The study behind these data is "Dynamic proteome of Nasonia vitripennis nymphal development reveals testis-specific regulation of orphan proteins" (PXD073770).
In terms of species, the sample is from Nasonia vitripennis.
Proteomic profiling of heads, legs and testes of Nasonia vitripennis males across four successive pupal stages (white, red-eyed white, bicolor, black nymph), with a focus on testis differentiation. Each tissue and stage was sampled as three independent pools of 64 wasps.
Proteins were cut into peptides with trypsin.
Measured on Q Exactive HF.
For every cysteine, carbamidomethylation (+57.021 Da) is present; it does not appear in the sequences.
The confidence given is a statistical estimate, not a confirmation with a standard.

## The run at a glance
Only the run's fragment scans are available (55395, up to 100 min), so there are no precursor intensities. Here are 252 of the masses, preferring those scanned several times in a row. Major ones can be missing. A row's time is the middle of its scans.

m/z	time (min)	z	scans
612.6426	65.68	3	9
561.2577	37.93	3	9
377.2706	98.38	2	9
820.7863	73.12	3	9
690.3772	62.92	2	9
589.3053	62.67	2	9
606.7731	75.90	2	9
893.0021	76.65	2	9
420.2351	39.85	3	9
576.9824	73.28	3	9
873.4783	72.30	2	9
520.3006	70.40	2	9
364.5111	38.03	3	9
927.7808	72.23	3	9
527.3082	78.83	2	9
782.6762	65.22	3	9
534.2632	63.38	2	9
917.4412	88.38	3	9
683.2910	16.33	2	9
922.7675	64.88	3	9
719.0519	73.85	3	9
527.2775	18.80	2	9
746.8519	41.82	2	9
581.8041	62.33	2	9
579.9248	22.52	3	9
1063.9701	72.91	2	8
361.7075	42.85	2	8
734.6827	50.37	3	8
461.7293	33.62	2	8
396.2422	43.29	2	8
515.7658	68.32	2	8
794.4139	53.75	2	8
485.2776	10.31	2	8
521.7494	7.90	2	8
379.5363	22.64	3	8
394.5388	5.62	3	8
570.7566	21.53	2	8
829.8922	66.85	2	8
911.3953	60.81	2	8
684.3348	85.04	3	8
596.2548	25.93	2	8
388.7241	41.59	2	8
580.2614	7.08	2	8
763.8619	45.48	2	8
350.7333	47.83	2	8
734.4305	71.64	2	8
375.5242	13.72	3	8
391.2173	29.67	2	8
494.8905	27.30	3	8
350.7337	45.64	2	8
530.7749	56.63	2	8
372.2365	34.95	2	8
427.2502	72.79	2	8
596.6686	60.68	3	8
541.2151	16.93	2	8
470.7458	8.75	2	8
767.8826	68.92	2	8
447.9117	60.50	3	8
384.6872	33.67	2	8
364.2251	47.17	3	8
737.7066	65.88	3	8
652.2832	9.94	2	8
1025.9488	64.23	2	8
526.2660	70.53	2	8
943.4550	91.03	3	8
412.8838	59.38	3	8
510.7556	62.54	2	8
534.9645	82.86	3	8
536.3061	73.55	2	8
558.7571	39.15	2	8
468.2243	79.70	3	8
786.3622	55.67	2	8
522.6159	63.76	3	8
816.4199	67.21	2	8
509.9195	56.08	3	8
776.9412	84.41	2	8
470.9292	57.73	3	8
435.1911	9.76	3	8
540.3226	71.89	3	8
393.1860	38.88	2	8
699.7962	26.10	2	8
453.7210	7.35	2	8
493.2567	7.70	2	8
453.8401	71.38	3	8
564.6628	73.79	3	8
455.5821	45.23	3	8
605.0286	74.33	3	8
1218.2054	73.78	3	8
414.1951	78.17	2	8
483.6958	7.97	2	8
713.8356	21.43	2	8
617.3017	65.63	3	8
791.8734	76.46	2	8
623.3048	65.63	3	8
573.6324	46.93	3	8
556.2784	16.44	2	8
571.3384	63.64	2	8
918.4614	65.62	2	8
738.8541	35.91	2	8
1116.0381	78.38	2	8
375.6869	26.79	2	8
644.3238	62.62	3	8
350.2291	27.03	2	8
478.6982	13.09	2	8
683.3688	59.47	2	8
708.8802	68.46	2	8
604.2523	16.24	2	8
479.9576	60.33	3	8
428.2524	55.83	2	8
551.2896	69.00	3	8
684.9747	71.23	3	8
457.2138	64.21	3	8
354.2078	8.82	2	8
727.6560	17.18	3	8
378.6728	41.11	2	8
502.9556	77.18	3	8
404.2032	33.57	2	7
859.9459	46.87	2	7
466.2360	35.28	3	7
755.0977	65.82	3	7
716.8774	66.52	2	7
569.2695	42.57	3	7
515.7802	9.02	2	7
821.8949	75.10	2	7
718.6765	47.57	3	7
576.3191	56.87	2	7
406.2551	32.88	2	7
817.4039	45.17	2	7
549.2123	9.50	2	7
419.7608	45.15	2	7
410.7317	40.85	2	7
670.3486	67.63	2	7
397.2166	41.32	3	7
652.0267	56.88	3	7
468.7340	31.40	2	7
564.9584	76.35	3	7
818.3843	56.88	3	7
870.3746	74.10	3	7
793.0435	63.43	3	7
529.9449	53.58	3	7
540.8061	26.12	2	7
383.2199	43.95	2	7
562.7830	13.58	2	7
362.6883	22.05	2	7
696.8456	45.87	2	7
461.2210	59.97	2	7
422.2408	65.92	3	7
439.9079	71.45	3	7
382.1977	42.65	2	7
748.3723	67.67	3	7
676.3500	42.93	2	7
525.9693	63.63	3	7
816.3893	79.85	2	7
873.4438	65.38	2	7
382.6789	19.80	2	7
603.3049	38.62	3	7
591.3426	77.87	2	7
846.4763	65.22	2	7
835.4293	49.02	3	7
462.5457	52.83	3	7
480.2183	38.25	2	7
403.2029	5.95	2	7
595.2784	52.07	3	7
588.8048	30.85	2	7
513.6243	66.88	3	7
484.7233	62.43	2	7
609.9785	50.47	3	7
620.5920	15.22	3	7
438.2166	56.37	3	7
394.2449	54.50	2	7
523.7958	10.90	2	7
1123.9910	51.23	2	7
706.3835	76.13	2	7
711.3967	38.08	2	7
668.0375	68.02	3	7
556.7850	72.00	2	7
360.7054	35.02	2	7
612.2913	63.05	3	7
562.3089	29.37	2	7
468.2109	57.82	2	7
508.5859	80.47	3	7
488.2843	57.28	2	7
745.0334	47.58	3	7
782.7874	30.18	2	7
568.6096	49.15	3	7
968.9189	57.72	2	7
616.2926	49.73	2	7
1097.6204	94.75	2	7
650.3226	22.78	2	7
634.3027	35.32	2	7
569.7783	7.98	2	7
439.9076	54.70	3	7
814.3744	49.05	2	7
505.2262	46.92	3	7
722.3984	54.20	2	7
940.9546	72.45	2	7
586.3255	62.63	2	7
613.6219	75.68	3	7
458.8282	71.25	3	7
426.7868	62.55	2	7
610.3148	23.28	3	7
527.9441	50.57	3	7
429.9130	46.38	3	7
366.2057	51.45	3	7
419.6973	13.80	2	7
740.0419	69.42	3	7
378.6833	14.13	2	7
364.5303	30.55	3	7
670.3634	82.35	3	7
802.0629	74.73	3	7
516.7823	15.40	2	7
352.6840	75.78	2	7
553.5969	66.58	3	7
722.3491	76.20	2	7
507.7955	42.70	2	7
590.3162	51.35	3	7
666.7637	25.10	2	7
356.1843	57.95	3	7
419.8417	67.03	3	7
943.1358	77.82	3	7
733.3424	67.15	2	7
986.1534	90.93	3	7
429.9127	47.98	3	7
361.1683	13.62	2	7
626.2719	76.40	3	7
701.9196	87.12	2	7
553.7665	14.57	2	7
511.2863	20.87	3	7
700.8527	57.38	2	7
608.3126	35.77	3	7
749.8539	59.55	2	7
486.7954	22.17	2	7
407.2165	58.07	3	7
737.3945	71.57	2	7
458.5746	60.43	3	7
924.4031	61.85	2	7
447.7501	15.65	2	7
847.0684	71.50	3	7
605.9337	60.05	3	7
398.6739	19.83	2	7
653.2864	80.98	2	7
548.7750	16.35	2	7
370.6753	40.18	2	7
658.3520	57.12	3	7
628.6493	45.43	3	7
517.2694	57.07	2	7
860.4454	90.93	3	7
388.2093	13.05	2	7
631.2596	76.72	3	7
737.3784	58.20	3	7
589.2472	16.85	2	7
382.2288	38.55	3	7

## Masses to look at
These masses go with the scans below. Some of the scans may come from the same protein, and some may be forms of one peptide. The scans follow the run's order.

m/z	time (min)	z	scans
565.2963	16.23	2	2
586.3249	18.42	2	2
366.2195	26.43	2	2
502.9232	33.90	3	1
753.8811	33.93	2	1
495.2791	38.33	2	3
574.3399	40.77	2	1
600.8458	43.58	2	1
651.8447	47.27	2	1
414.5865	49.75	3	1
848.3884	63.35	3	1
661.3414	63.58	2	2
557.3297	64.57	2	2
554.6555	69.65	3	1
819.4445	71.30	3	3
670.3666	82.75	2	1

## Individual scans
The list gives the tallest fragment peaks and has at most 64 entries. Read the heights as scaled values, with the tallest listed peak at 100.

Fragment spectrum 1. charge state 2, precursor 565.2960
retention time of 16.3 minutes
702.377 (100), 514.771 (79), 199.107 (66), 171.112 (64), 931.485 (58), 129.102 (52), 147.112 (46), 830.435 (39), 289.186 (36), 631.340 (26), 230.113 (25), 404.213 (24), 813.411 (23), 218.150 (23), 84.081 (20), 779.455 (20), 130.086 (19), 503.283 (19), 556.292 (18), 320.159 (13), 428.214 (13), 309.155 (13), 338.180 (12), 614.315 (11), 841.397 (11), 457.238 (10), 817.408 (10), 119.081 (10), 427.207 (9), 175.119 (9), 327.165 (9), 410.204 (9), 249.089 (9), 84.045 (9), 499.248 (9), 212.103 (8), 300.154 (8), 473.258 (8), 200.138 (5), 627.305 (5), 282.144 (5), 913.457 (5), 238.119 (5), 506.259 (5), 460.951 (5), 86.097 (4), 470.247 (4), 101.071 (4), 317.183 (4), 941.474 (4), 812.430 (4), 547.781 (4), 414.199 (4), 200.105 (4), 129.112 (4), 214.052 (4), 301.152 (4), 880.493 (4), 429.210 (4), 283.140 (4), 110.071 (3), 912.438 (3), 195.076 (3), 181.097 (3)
Fragment annotation: immonium Q-NH3 (84.045) | immonium K-NH3 (84.081) | immonium Q (101.071) | y1-H2O (129.102) | y1-NH3 (130.086) | y1 (147.112) | a2 (171.112) | b2-H2O (181.097) | b2 (199.107) | y2-H2O (200.138) | internal-TQ-H2O (212.103) | y2 (218.150) | internal-TQ (230.113) | b3-H2O (282.144) | internal-TQA-H2O (283.140) | y3 (289.186) | b3 (300.154) | internal-TQA (301.152) | internal-PTQ-H2O (309.155) | internal-PTQ (327.165) | y4 (404.213) | b4-H2O (410.204) | internal-AQVD (414.199) | b4 (428.214) | internal-TQAQ (429.210) | y9-H2O^2+ (457.238) | b5 (499.248) | y5 (503.283) | y10-NH3^2+ (506.259) | y10^2+ (514.771) | p-H2O^2+ (556.292) | y6-NH3 (614.315) | b6 (627.305) | y6 (631.340) | y7 (702.377) | y8-H2O (812.430) | y8-NH3 (813.411) | y8 (830.435) | b8 (841.397) | b9 (912.438) | y9 (931.485)
Call: TPTQAQVDAAK, probability 99%

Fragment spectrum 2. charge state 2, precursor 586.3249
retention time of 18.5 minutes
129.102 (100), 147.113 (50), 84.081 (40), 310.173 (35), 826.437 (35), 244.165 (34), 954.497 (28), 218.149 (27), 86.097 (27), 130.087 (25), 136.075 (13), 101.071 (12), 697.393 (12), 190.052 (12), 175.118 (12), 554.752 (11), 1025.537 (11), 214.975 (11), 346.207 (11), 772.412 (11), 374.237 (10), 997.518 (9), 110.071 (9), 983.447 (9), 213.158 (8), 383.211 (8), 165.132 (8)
Fragment annotation: no ion series assigned
Call: unassigned

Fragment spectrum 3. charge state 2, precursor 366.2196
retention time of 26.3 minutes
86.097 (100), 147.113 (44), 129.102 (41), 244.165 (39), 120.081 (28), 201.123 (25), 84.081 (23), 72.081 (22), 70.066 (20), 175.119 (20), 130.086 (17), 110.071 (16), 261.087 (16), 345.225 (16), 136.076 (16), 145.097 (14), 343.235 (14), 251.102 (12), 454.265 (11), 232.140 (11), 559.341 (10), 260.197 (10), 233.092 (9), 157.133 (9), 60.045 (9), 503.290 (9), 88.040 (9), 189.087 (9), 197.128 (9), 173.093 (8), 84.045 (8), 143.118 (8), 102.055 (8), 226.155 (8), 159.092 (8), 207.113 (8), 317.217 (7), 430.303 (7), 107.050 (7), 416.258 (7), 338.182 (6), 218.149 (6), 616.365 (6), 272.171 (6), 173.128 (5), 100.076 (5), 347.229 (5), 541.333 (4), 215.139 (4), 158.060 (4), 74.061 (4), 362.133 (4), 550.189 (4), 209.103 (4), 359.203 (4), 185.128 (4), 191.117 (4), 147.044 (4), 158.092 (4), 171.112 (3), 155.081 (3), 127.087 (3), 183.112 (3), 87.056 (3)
Fragment annotation: immonium T (74.061) | immonium E-H2O (84.045) | immonium K-NH3 (84.081) | immonium L/I (86.097) | immonium E (102.055) | y1-H2O (129.102) | y1-NH3 (130.086) | a2 (145.097) | y1 (147.113) | b2-H2O (155.081) | b2 (173.093) | y2 (260.197) | y3 (317.217) | y4 (430.303) | y5-H2O (541.333) | y5 (559.341)
Call: ATELGLK, probability 99%

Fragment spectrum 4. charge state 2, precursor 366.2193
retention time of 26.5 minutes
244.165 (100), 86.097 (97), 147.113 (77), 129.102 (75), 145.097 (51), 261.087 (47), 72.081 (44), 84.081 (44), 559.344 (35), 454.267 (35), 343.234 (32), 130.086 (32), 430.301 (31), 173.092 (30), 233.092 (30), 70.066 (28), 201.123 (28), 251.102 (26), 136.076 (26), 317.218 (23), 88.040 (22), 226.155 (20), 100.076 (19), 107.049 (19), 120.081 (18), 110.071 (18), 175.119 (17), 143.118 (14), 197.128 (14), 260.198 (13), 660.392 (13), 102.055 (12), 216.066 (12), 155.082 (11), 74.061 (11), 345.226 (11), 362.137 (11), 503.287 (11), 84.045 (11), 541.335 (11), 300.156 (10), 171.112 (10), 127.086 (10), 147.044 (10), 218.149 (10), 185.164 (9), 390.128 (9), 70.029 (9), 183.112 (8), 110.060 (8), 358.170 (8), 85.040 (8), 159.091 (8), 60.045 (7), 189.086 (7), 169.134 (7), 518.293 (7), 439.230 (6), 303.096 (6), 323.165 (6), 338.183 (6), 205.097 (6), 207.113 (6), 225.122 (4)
The same precursor as scan 3 and at about the same time. Recurring here: scan 3's b2, y1, y2, y3, y4 and y5.
Fragment annotation: immonium T (74.061) | immonium E-H2O (84.045) | immonium K-NH3 (84.081) | immonium L/I (86.097) | immonium E (102.055) | y1-H2O (129.102) | y1-NH3 (130.086) | a2 (145.097) | y1 (147.113) | b2-H2O (155.082) | b2 (173.092) | y2 (260.198) | internal-ELG (300.156) | y3 (317.218) | y4 (430.301) | y5-H2O (541.335) | y5 (559.344) | y6 (660.392)
Call: ATELGLK, probability 99%

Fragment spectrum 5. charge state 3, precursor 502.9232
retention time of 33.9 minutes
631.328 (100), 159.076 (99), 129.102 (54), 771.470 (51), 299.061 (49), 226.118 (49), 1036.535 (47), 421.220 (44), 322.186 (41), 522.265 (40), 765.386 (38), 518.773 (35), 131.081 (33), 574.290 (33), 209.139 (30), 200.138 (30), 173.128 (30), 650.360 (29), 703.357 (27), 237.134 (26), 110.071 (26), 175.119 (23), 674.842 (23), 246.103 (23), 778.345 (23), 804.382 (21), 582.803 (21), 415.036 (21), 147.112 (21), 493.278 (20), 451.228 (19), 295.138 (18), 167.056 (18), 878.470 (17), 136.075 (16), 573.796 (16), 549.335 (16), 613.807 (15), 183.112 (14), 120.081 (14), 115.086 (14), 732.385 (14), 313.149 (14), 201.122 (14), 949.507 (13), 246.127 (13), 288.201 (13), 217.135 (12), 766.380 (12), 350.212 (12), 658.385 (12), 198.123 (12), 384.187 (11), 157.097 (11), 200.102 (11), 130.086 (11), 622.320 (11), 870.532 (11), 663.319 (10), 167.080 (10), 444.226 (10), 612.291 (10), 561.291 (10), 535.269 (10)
Fragment annotation: immonium F (120.081) | a2 (131.081) | b2 (159.076) | y1 (175.119) | internal-KA (200.138) | y3^2+ (226.118) | internal-SPQ-H2O (295.138) | internal-SPQ (313.149) | y2 (322.186) | internal-PQSA (384.187) | y11^3+ (421.220) | y3 (451.228) | y9^2+ (518.773) | y4 (522.265) | y10-H2O^2+ (573.796) | y10-NH3^2+ (574.290) | y10^2+ (582.803) | y11-H2O^2+ (622.320) | y11^2+ (631.328) | y5 (650.360) | y12^2+ (674.842) | y13^2+ (703.357) | y6 (765.386) | y7 (878.470) | y8 (949.507) | y9 (1036.535)
Call: TGSPQSAIDKAEFR, probability 99%

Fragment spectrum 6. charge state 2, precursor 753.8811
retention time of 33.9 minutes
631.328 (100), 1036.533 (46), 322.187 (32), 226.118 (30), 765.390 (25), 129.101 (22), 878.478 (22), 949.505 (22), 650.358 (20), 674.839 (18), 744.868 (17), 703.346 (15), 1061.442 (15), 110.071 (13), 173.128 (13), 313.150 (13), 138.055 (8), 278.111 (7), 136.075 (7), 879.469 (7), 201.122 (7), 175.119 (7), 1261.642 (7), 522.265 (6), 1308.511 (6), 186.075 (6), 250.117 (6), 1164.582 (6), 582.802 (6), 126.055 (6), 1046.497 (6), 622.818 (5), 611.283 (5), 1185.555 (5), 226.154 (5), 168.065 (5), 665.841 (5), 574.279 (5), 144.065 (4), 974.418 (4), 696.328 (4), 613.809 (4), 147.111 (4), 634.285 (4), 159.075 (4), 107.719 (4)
Same neutral mass as scan 5, at another charge and at about the same time. The peaks in common include scan 5's y6, y7, y8, y9, y10^2+, y11^2+, y12^2+ and y13^2+.
Fragment annotation: b2 (159.075) | y1 (175.119) | internal-PQ (226.118) | internal-SPQ (313.150) | y2 (322.187) | y4 (522.265) | y10-NH3^2+ (574.279) | y10^2+ (582.802) | b7-H2O (611.283) | y11-NH3^2+ (622.818) | y11^2+ (631.328) | y5 (650.358) | y12-H2O^2+ (665.841) | y12^2+ (674.839) | y13^2+ (703.346) | p-H2O^2+ (744.868) | y6 (765.390) | y7 (878.478) | y8 (949.505) | y9 (1036.533) | y10 (1164.582) | b12 (1185.555) | y11 (1261.642)
Call: TGSPQSAIDKAEFR, probability 99%
Further peaks fit a co-eluting peptide: SLSCSYDQETYR/2 at m/z 754.82, with b2 (201.122) | y5 (696.328) | y7 (974.418) | y8 (1061.442) | y10 (1308.511)

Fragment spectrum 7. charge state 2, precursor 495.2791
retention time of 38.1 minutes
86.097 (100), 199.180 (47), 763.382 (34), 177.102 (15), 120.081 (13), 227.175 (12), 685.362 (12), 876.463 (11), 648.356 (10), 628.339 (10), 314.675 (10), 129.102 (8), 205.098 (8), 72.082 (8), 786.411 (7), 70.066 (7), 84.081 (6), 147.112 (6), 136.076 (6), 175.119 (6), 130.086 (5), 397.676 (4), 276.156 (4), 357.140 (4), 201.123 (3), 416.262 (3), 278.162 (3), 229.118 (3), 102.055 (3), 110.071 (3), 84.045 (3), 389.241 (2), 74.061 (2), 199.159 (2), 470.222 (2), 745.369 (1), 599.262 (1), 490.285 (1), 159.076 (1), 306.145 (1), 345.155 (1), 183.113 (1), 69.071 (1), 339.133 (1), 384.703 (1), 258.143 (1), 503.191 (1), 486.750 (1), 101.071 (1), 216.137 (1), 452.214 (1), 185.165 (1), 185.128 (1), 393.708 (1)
Fragment annotation: immonium T (74.061) | immonium E-H2O (84.045) | immonium K-NH3 (84.081) | immonium L/I (86.097) | immonium E (102.055) | y1-H2O (129.102) | y1-NH3 (130.086) | y1 (147.112) | internal-GT (159.076) | a2 (199.180) | internal-LD-CO (201.123) | b2 (227.175) | internal-LD (229.118) | y2-H2O (258.143) | y2 (276.156) | y3 (389.241) | y4 (490.285) | y6 (648.356) | y7-H2O (745.369) | y7 (763.382) | y8 (876.463)
Call: ILDGTTLEK, probability 99%
Further peaks fit a co-eluting peptide: GFTGPDQLR/2 at m/z 495.75, with y1 (175.119) | b2 (205.098) | b3 (306.145) | y3 (416.262) | y5 (628.339) | y6 (685.362) | y7 (786.411)

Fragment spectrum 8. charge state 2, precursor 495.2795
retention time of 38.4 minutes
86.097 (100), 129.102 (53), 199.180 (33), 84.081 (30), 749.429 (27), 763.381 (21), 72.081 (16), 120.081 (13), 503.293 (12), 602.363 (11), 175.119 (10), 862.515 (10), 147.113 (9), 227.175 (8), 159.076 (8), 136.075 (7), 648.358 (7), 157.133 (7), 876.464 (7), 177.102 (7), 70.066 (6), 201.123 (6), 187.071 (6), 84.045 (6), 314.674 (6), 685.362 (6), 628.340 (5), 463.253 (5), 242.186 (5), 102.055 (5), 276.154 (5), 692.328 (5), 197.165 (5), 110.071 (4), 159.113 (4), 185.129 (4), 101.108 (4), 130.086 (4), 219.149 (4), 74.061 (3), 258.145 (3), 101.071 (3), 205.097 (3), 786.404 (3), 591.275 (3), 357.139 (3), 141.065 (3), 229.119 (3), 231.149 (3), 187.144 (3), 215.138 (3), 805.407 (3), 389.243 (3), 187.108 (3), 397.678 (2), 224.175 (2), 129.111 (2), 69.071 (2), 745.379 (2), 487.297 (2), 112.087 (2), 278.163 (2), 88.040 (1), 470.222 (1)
The same precursor as scan 7 and at about the same time. The peaks in common include that scan's b2, y1, y2, y3, y6, y7 and y8.
Fragment annotation: immonium T (74.061) | immonium E-H2O (84.045) | immonium K-NH3 (84.081) | immonium L/I (86.097) | immonium D (88.040) | immonium K (101.108) | immonium E (102.055) | y1-H2O (129.102) | y1-NH3 (130.086) | y1 (147.113) | a2 (199.180) | b2 (227.175) | y2-H2O (258.145) | y2 (276.154) | y3 (389.243) | y6 (648.358) | y7-H2O (745.379) | y7 (763.381) | y8 (876.464)
Call: ILDGTTLEK, probability 99%
Further peaks fit a co-eluting peptide: KLFVGGLTR/2 at m/z 495.81, with y1 (175.119) | b2 (242.186) | y5 (503.293) | b6 (602.363) | y7 (749.429) | y8 (862.515)

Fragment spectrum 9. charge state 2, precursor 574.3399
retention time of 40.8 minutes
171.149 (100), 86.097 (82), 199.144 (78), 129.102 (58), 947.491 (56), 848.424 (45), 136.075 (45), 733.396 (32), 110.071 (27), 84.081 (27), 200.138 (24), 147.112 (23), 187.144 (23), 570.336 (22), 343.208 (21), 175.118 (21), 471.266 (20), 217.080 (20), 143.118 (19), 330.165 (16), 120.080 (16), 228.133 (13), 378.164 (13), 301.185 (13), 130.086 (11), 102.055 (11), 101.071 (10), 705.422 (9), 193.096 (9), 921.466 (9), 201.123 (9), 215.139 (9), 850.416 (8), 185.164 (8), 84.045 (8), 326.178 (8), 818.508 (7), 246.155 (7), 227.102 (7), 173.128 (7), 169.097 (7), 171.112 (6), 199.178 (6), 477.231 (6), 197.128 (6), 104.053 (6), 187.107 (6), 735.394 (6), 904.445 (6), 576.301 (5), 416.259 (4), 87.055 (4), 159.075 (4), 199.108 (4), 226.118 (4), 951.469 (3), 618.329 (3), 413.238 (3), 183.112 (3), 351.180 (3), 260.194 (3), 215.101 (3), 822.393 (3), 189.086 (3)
Fragment annotation: immonium E-H2O (84.045) | immonium K-NH3 (84.081) | immonium L/I (86.097) | immonium E (102.055) | y1-H2O (129.102) | y1-NH3 (130.086) | immonium Y (136.075) | y1 (147.112) | y2-NH3 (187.107) | a2 (189.086) | b2 (217.080) | y3 (301.185) | b3 (330.165) | y6 (705.422) | y7 (818.508)
Call: SELLLYKPGK, probability 99%
Further peaks fit a co-eluting peptide: VVVDYVQPAR/2 at m/z 573.32, with y1 (175.118) | b2 (199.144) | y2 (246.155) | y3 (343.208) | b4 (413.238) | y4 (471.266) | y5 (570.336) | b5 (576.301) | y6 (733.396) | y7 (848.424) | y8 (947.491)

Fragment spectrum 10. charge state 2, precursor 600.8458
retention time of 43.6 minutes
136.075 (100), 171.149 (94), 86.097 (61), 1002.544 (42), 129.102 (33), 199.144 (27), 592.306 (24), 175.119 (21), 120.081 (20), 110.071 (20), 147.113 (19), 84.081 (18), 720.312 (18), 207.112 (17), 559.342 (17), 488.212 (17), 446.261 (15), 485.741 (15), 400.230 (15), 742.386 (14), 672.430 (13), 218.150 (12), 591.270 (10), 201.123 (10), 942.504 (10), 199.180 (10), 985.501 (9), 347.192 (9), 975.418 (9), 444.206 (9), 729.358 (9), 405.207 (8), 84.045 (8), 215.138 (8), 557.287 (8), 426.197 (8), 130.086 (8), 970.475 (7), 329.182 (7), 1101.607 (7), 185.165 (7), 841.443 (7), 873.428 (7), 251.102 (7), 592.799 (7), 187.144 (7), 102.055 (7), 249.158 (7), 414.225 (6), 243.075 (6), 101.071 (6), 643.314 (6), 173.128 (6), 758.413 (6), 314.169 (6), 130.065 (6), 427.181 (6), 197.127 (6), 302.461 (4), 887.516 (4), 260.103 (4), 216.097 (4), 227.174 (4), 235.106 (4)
Fragment annotation: immonium E-H2O (84.045) | immonium K-NH3 (84.081) | immonium L/I (86.097) | immonium E (102.055) | y1-H2O (129.102) | y1-NH3 (130.086) | y1 (147.113) | a2 (171.149) | b2 (199.144) | y2-NH3 (201.123) | y2 (218.150) | b3 (314.169) | y3-H2O (329.182) | y3 (347.192) | internal-DNTI (444.206) | y4 (446.261) | y5 (559.342) | y6 (672.430) | y8 (887.516) | y9 (1002.544) | y10 (1101.607)
Call: VVDNTIIVEAK, probability 99%

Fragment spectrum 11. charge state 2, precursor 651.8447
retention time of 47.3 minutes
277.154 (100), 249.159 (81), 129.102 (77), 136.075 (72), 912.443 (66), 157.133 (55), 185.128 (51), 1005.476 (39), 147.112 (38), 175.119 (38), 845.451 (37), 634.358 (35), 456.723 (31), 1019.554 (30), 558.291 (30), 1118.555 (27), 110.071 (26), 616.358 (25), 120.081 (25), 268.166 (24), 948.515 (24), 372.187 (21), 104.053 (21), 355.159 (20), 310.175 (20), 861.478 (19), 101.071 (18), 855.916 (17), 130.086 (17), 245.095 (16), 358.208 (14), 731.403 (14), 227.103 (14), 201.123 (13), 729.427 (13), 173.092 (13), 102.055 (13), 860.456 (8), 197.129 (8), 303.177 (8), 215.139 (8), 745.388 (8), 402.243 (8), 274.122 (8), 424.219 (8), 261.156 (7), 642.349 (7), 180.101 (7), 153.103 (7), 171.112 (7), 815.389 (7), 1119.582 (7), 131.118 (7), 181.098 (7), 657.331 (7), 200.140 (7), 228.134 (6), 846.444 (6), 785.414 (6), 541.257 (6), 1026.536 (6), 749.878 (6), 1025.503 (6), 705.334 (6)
Fragment annotation: immonium Q (101.071) | a2 (157.133) | y1 (175.119) | b2 (185.128) | y2 (303.177) | y3 (402.243) | y6 (731.403) | y7 (845.451) | y8 (1005.476) | y9 (1118.555)
Call: AILCNDTLVQR, probability 99%

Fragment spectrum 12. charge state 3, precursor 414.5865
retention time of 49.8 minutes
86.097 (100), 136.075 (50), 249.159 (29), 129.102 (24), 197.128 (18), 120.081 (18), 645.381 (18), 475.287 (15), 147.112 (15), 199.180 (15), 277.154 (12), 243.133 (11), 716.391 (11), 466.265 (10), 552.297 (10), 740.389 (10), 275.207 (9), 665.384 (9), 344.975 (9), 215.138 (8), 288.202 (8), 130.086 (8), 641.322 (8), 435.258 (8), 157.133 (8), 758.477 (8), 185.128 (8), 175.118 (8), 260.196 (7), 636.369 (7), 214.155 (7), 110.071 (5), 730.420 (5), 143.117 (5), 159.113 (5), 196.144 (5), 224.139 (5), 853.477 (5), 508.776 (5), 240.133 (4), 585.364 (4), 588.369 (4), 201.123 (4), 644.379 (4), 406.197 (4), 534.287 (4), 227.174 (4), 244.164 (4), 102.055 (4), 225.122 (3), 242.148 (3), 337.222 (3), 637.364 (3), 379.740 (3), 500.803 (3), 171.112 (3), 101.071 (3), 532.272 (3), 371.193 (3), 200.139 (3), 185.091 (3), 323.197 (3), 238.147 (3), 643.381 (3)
Fragment annotation: immonium L/I (86.097) | a1 (101.071) | immonium E (102.055) | y1-H2O (129.102) | y1-NH3 (130.086) | y1 (147.112) | a2 (214.155) | b2-H2O (224.139) | b2-NH3 (225.122) | y4^2+ (238.147) | b2 (242.148) | y2 (275.207) | y6^2+ (323.197) | b3-H2O (337.222) | internal-GLAE (371.193) | y7^2+ (379.740) | y8-H2O^2+ (435.258) | b4-H2O (466.265) | y4 (475.287) | y9^2+ (500.803) | y5 (588.369) | b6-H2O (636.369) | y7 (758.477)
Call: QLLELGLAEKK, probability 99%

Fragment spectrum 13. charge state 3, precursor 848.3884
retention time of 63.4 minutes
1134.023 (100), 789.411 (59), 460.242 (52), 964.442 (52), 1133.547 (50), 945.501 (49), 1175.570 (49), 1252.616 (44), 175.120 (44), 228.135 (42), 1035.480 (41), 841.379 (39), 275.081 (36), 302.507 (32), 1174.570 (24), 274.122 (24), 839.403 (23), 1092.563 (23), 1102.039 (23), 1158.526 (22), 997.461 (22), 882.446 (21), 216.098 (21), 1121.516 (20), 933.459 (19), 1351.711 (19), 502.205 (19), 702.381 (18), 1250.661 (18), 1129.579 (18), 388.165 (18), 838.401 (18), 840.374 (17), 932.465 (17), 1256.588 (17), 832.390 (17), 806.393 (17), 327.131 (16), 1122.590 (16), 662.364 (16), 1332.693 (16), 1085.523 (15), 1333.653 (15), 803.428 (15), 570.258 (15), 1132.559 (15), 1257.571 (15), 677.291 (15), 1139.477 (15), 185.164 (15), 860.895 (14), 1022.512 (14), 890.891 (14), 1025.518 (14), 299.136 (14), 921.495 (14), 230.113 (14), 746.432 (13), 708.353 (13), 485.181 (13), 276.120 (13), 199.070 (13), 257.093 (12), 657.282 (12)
Fragment annotation: b2 (228.135) | b3 (388.165) | y4 (460.242) | b4-NH3 (485.181) | b4 (502.205) | y7 (702.381) | y14^2+ (708.353) | y8 (789.411) | y10 (945.501) | y18^2+ (964.442) | b21^2+ (1134.023) | y13 (1252.616)
Call: INCNIFSYDYSGYGVSGGKPSEK with an M+1 precursor, probability 95% / INCN[+0.9840]IFSYDYSGYGVSGGKPSEK, probability 5%
Deamidation and a 13C precursor both add about 1 Da.

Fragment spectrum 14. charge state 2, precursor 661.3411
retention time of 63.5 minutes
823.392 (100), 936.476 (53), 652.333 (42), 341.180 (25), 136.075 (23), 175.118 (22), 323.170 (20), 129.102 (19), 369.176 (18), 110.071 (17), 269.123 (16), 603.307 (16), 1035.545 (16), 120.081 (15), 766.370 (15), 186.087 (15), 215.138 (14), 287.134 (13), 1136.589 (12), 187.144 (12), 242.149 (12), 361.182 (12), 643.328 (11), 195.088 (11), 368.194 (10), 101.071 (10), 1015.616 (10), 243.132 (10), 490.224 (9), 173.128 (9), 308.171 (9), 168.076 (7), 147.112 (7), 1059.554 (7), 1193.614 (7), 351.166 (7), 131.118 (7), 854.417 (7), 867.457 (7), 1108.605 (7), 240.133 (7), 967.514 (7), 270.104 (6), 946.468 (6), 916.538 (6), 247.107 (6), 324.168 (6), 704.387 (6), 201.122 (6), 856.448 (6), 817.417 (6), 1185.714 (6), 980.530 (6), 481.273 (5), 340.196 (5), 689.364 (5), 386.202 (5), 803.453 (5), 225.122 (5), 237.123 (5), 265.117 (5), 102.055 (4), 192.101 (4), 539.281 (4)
Fragment annotation: a1 (101.071) | immonium E (102.055) | immonium Y (136.075) | b2-H2O (168.076) | internal-TV-CO (173.128) | y1 (175.118) | b2 (186.087) | internal-TV (201.122) | internal-IE-CO (215.138) | internal-IE-H2O (225.122) | internal-IE (243.132) | b3-H2O (269.123) | b3-NH3 (270.104) | b3 (287.134) | y3 (361.182) | b4-H2O (368.194) | b4-NH3 (369.176) | b4 (386.202) | b5-H2O (481.273) | y4 (490.224) | b6-NH3 (539.281) | y5 (603.307) | p-H2O^2+ (652.333) | y6 (766.370) | y7 (823.392) | y8 (936.476) | y9 (1035.545) | y10 (1136.589) | y11 (1193.614)
Call: QGTVLGYIEGER, probability 99%
Further peaks fit a co-eluting peptide: YTLEQIMNSPK/2 at m/z 662.33, with y1 (147.112) | b2 (265.117) | y6 (689.364) | y7 (817.417) | y8 (946.468) | y9 (1059.554)

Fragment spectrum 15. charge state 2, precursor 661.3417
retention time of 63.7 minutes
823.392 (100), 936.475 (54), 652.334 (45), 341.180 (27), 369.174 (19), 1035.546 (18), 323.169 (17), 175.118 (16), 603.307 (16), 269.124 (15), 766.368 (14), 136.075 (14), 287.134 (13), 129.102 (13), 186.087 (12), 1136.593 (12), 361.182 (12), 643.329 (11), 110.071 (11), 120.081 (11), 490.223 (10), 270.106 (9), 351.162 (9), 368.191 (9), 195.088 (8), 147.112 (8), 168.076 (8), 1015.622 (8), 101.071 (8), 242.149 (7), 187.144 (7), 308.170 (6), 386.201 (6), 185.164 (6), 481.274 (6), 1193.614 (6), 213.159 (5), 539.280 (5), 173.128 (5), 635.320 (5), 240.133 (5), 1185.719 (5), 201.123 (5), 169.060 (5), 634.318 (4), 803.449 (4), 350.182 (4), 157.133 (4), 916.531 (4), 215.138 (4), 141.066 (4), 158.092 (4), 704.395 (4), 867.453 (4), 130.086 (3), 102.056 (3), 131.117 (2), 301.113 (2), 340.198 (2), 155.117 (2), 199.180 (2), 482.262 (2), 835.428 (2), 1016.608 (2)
Same precursor as scan 14 and at about the same time. The peaks in common include scan 14's y4, y5, y6, y7, y8, y9, y10 and y11.
Fragment annotation: a1 (101.071) | immonium E (102.056) | immonium Y (136.075) | a2 (158.092) | b2-H2O (168.076) | b2-NH3 (169.060) | internal-TV-CO (173.128) | y1 (175.118) | internal-VL-CO (185.164) | b2 (186.087) | internal-TV (201.123) | internal-VL (213.159) | b3-H2O (269.124) | b3-NH3 (270.106) | b3 (287.134) | y3 (361.182) | b4-H2O (368.191) | b4-NH3 (369.174) | b4 (386.201) | b5-H2O (481.274) | b5-NH3 (482.262) | y4 (490.223) | b6-NH3 (539.280) | y5 (603.307) | p-H2O^2+ (652.334) | y6 (766.368) | y7 (823.392) | y8 (936.475) | y9 (1035.546) | y10 (1136.593) | y11 (1193.614)
Call: QGTVLGYIEGER, probability 99%

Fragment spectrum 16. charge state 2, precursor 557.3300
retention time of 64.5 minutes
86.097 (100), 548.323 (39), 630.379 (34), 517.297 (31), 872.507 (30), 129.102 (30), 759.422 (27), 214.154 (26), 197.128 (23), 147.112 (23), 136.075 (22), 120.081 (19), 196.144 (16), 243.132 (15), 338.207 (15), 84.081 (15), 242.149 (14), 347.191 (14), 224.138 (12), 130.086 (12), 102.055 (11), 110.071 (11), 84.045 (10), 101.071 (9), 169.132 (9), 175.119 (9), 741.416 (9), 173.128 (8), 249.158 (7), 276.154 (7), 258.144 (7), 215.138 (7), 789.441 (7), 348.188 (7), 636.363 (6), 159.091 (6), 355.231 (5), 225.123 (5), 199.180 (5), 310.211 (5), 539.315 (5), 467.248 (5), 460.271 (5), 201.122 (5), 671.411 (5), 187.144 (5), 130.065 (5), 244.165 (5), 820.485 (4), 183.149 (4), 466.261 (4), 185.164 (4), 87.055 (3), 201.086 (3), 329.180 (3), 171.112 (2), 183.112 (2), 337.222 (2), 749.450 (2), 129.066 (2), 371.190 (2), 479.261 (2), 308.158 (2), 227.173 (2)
Relative to scan 12, this peptide measures about 128.09 Da lighter. Recurring here: that scan's b2 and y1. Moved by the same mass: scan 12's y4 to 347.191 (y3 here), y5 to 460.271 (y4 here), y7 to 630.379 (y6 here).
Fragment annotation: immonium E-H2O (84.045) | immonium K-NH3 (84.081) | immonium L/I (86.097) | a1 (101.071) | immonium E (102.055) | y1-H2O (129.102) | y1-NH3 (130.086) | y1 (147.112) | internal-LG (171.112) | internal-LL-CO (199.180) | internal-AE (201.086) | a2 (214.154) | internal-LE-CO (215.138) | b2-H2O (224.138) | b2-NH3 (225.123) | internal-LL (227.173) | b2 (242.149) | internal-LE (243.132) | y2-H2O (258.144) | y2 (276.154) | y3-H2O (329.180) | b3-H2O (337.222) | b3-NH3 (338.207) | y3 (347.191) | b3 (355.231) | internal-GLAE (371.190) | y4 (460.271) | b4-H2O (466.261) | b4-NH3 (467.248) | y5 (517.297) | p-H2O^2+ (548.323) | y6 (630.379) | b6-H2O (636.363) | y7-H2O (741.416) | b7-H2O (749.450) | y7 (759.422) | b8-H2O (820.485) | y8 (872.507)
Call: QLLELGLAEK, probability 99%

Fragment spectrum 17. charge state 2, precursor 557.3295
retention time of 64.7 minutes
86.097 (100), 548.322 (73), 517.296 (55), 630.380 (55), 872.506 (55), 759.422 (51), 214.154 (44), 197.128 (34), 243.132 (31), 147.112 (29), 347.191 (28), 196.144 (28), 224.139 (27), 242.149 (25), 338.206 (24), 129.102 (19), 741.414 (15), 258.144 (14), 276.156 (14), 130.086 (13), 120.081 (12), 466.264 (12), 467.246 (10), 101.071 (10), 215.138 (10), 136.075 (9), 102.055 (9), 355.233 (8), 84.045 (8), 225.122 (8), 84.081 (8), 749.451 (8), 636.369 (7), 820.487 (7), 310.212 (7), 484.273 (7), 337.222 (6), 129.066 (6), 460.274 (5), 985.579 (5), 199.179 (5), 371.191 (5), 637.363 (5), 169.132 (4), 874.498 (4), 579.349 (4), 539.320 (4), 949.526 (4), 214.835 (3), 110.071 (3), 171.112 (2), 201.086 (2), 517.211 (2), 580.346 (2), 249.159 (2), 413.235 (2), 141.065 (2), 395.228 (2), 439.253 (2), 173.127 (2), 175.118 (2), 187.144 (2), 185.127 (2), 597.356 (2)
Same precursor as scan 16 and at about the same time. Shared peaks include scan 16's y1, y2, y3, y4, y5, y6, y7 and y8.
Fragment annotation: immonium E-H2O (84.045) | immonium K-NH3 (84.081) | immonium L/I (86.097) | a1 (101.071) | immonium E (102.055) | y1-H2O (129.102) | y1-NH3 (130.086) | y1 (147.112) | internal-LG (171.112) | internal-LA (185.127) | internal-AE (201.086) | a2 (214.154) | internal-LE-CO (215.138) | b2-H2O (224.139) | b2-NH3 (225.122) | b2 (242.149) | internal-LE (243.132) | y2-H2O (258.144) | y2 (276.156) | b3-H2O (337.222) | b3-NH3 (338.206) | y3 (347.191) | b3 (355.233) | internal-GLAE (371.191) | internal-LELG (413.235) | y4 (460.274) | b4-H2O (466.264) | b4-NH3 (467.246) | b4 (484.273) | y5 (517.296) | p-H2O^2+ (548.322) | b5-H2O (579.349) | b5 (597.356) | y6 (630.380) | b6-H2O (636.369) | y7-H2O (741.414) | b7-H2O (749.451) | y7 (759.422) | b8-H2O (820.487) | y8 (872.506) | b9-H2O (949.526)
Call: QLLELGLAEK, probability 99%

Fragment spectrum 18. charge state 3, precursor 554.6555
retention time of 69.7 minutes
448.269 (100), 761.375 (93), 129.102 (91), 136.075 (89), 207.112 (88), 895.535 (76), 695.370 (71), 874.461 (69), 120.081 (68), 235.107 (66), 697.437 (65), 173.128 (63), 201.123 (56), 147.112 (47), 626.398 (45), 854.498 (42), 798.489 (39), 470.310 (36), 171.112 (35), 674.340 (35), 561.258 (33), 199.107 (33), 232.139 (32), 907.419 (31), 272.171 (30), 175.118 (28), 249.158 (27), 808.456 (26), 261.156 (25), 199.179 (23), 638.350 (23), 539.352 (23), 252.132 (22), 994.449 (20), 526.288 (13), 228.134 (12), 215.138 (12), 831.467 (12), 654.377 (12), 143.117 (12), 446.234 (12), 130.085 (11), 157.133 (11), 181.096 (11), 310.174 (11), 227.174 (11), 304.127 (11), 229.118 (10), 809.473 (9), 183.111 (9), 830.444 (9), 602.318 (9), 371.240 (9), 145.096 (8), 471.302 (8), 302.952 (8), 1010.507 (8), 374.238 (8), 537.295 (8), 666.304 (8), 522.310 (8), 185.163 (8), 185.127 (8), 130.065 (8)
Fragment annotation: y1-H2O (129.102) | y1-NH3 (130.085) | immonium Y (136.075) | y1 (147.112) | a2 (173.128) | b2-H2O (183.111) | b2 (201.123) | y2 (261.156) | y3 (374.238) | internal-PILSD (526.288) | y4 (537.295) | b5 (539.352) | y5 (638.350) | y6 (695.370) | y7 (808.456) | b8 (854.498) | y9 (1010.507)
Call: TVKPILSDLGTYLNK, probability 99%

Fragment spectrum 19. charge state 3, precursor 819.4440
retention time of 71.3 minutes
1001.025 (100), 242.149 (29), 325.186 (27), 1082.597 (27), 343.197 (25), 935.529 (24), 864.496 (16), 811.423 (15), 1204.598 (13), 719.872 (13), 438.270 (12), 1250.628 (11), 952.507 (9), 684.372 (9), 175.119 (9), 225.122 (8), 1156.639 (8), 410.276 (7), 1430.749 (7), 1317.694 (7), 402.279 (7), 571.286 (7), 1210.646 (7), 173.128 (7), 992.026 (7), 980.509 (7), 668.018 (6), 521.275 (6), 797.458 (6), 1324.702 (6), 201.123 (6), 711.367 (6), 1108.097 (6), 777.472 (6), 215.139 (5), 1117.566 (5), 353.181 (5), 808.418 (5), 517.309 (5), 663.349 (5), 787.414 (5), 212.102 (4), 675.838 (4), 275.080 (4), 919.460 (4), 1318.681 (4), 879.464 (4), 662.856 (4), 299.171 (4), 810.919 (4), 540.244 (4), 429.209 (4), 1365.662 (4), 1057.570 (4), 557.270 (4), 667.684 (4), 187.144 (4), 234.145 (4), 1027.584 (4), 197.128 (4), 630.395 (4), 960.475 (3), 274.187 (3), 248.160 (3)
Fragment annotation: internal-IS-CO (173.128) | internal-TL-CO (187.144) | internal-TL-H2O (197.128) | internal-IS (201.123) | internal-PN (212.102) | internal-TL (215.139) | b2-NH3 (225.122) | b2 (242.149) | y2 (248.160) | b3-H2O (325.186) | b3 (343.197) | b4-H2O (438.270) | y4 (521.275) | internal-PPNYV (571.286) | internal-PPNYVI (684.372) | y7 (808.418) | y8 (879.464) | y17^2+ (952.507) | y9 (980.509) | y18-H2O^2+ (992.026) | y18^2+ (1001.025) | y19^2+ (1057.570) | y20^2+ (1108.097) | y10 (1117.566) | y11 (1204.598) | y12 (1317.694)
Call: LQTLPPNYVIISHTASTVCLTK, probability 99%

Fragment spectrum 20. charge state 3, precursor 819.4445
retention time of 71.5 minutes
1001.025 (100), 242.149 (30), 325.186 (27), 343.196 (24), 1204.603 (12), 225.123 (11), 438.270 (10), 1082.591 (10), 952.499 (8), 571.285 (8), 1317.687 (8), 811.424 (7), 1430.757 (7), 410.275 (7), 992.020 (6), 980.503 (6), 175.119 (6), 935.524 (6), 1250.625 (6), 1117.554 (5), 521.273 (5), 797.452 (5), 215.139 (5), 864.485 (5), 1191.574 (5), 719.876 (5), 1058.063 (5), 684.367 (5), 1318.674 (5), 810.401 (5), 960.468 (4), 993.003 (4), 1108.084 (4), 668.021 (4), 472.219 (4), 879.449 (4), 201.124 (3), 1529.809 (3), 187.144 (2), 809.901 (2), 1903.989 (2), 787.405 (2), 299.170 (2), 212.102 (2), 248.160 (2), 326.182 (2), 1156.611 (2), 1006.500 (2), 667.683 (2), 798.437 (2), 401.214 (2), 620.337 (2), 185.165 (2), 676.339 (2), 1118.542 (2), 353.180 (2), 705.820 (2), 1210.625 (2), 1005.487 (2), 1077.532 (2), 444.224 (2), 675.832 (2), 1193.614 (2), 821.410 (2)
Same precursor as scan 19 and at about the same time. Shared peaks include that scan's y8, y9, y10, y11, y12, y17^2+, y18^2+ and y20^2+.
Fragment annotation: internal-TL-CO (187.144) | internal-IS (201.124) | internal-PN (212.102) | internal-TL (215.139) | b2-NH3 (225.123) | b2 (242.149) | y2 (248.160) | b3-H2O (325.186) | b3 (343.196) | b4-H2O (438.270) | internal-PPNY (472.219) | y4 (521.273) | internal-PPNYV (571.285) | y5 (620.337) | internal-PPNYVI (684.367) | y8 (879.449) | y17^2+ (952.499) | y9 (980.503) | y18-H2O^2+ (992.020) | y18^2+ (1001.025) | y20^2+ (1108.084) | y10 (1117.554) | y11 (1204.603) | y12 (1317.687) | y13 (1430.757) | y14 (1529.809) | y17 (1903.989)
Call: LQTLPPNYVIISHTASTVCLTK, probability 99%

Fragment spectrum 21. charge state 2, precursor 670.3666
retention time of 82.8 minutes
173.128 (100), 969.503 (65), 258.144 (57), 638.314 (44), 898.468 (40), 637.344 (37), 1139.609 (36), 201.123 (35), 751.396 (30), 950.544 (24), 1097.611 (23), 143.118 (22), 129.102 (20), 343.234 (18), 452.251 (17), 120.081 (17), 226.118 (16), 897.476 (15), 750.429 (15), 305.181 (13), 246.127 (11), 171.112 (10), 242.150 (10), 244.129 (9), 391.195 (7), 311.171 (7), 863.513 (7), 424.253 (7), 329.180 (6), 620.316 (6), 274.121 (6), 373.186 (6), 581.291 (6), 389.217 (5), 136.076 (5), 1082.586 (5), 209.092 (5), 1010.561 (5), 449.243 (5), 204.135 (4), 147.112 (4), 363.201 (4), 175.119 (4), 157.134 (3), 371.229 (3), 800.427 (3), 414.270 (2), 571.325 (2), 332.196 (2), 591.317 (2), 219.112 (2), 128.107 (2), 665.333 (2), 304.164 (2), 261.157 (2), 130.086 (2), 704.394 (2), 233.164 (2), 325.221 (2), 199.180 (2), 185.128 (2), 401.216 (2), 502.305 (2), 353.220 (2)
Fragment annotation: immonium F (120.081) | y1-H2O (129.102) | y1-NH3 (130.086) | internal-IG-CO (143.118) | y1 (147.112) | internal-IA-CO (157.134) | internal-IG (171.112) | a2 (173.128) | internal-IA (185.128) | b2 (201.123) | y2 (204.135) | internal-AF (219.112) | internal-FI-CO (233.164) | internal-GIA (242.150) | b3 (258.144) | internal-FI (261.157) | y3 (305.181) | internal-IAF (332.196) | a4 (343.234) | b4-H2O (353.220) | b4 (371.229) | internal-GIAF (389.217) | b5-H2O (424.253) | y4 (452.251) | b6-H2O (571.325) | y5 (581.291) | y6 (638.314) | y7 (751.396) | y8 (898.468) | y9 (969.503) | y10 (1082.586) | y11 (1139.609)
Call: SIGIAFIGEFTGK, probability 99%

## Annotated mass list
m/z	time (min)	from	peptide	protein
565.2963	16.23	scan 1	TPTQAQVDAAK	Peptidoglycan-recognition protein (A0A7M6UDC7)
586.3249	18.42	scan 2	unlabelled	-
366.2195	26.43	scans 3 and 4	ATELGLK	Acylphosphatase (A0A7M7G8Q4)
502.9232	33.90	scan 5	TGSPQSAIDKAEFR	Acylphosphatase (A0A7M7G8Q4)
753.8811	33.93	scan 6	TGSPQSAIDKAEFR	Acylphosphatase (A0A7M7G8Q4)
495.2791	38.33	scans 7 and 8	ILDGTTLEK	Acylphosphatase (A0A7M7G8Q4)
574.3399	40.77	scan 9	SELLLYKPGK	SHSP domain-containing protein (A0A7M7H0T4)
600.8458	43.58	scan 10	VVDNTIIVEAK	SHSP domain-containing protein (A0A7M7H0T4)
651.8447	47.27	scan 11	AILCNDTLVQR	PRKCA-binding protein (A0A7M7H2G5)
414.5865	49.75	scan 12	QLLELGLAEKK	Peptidoglycan-recognition protein (A0A7M6UDC7)
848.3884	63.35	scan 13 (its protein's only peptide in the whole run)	INCNIFSYDYSGYGVSGGKPSEK with an M+1 precursor	palmitoyl-protein hydrolase (A0A7M7G5F0) (rests on one peptide)
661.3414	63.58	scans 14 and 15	QGTVLGYIEGER	Acylphosphatase (A0A7M7G8Q4)
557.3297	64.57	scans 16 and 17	QLLELGLAEK	Peptidoglycan-recognition protein (A0A7M6UDC7)
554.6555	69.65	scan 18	TVKPILSDLGTYLNK	PRKCA-binding protein (A0A7M7H2G5)
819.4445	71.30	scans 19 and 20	LQTLPPNYVIISHTASTVCLTK	Peptidoglycan-recognition protein (A0A7M6UDC7)
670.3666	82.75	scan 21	SIGIAFIGEFTGK	Peptidoglycan-recognition protein (A0A7M6UDC7)

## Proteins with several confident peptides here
- Scans 1, 12, 16, 17, 19, 20 and 21: 5 peptides of Peptidoglycan-recognition protein (100117452, A0A7M6UDC7). These scans cover residues 51-72 and 127-161 of its 198 residues.
- Scans 3, 4, 5, 6, 7, 8, 14 and 15: 4 peptides of Acylphosphatase (100123723, A0A7M7G8Q4). These scans cover residues 60-66, 74-85, 98-111 and 115-123 of its 130 residues.
- Scans 9 and 10: 2 peptides of SHSP domain-containing protein (100120896, A0A7M7H0T4). These scans cover residues 43-52 and 103-113 of its 217 residues.
- Scans 11 and 18: 2 peptides of PRKCA-binding protein (100114364, A0A7M7H2G5). These scans cover residues 215-225 and 300-314 of its 613 residues.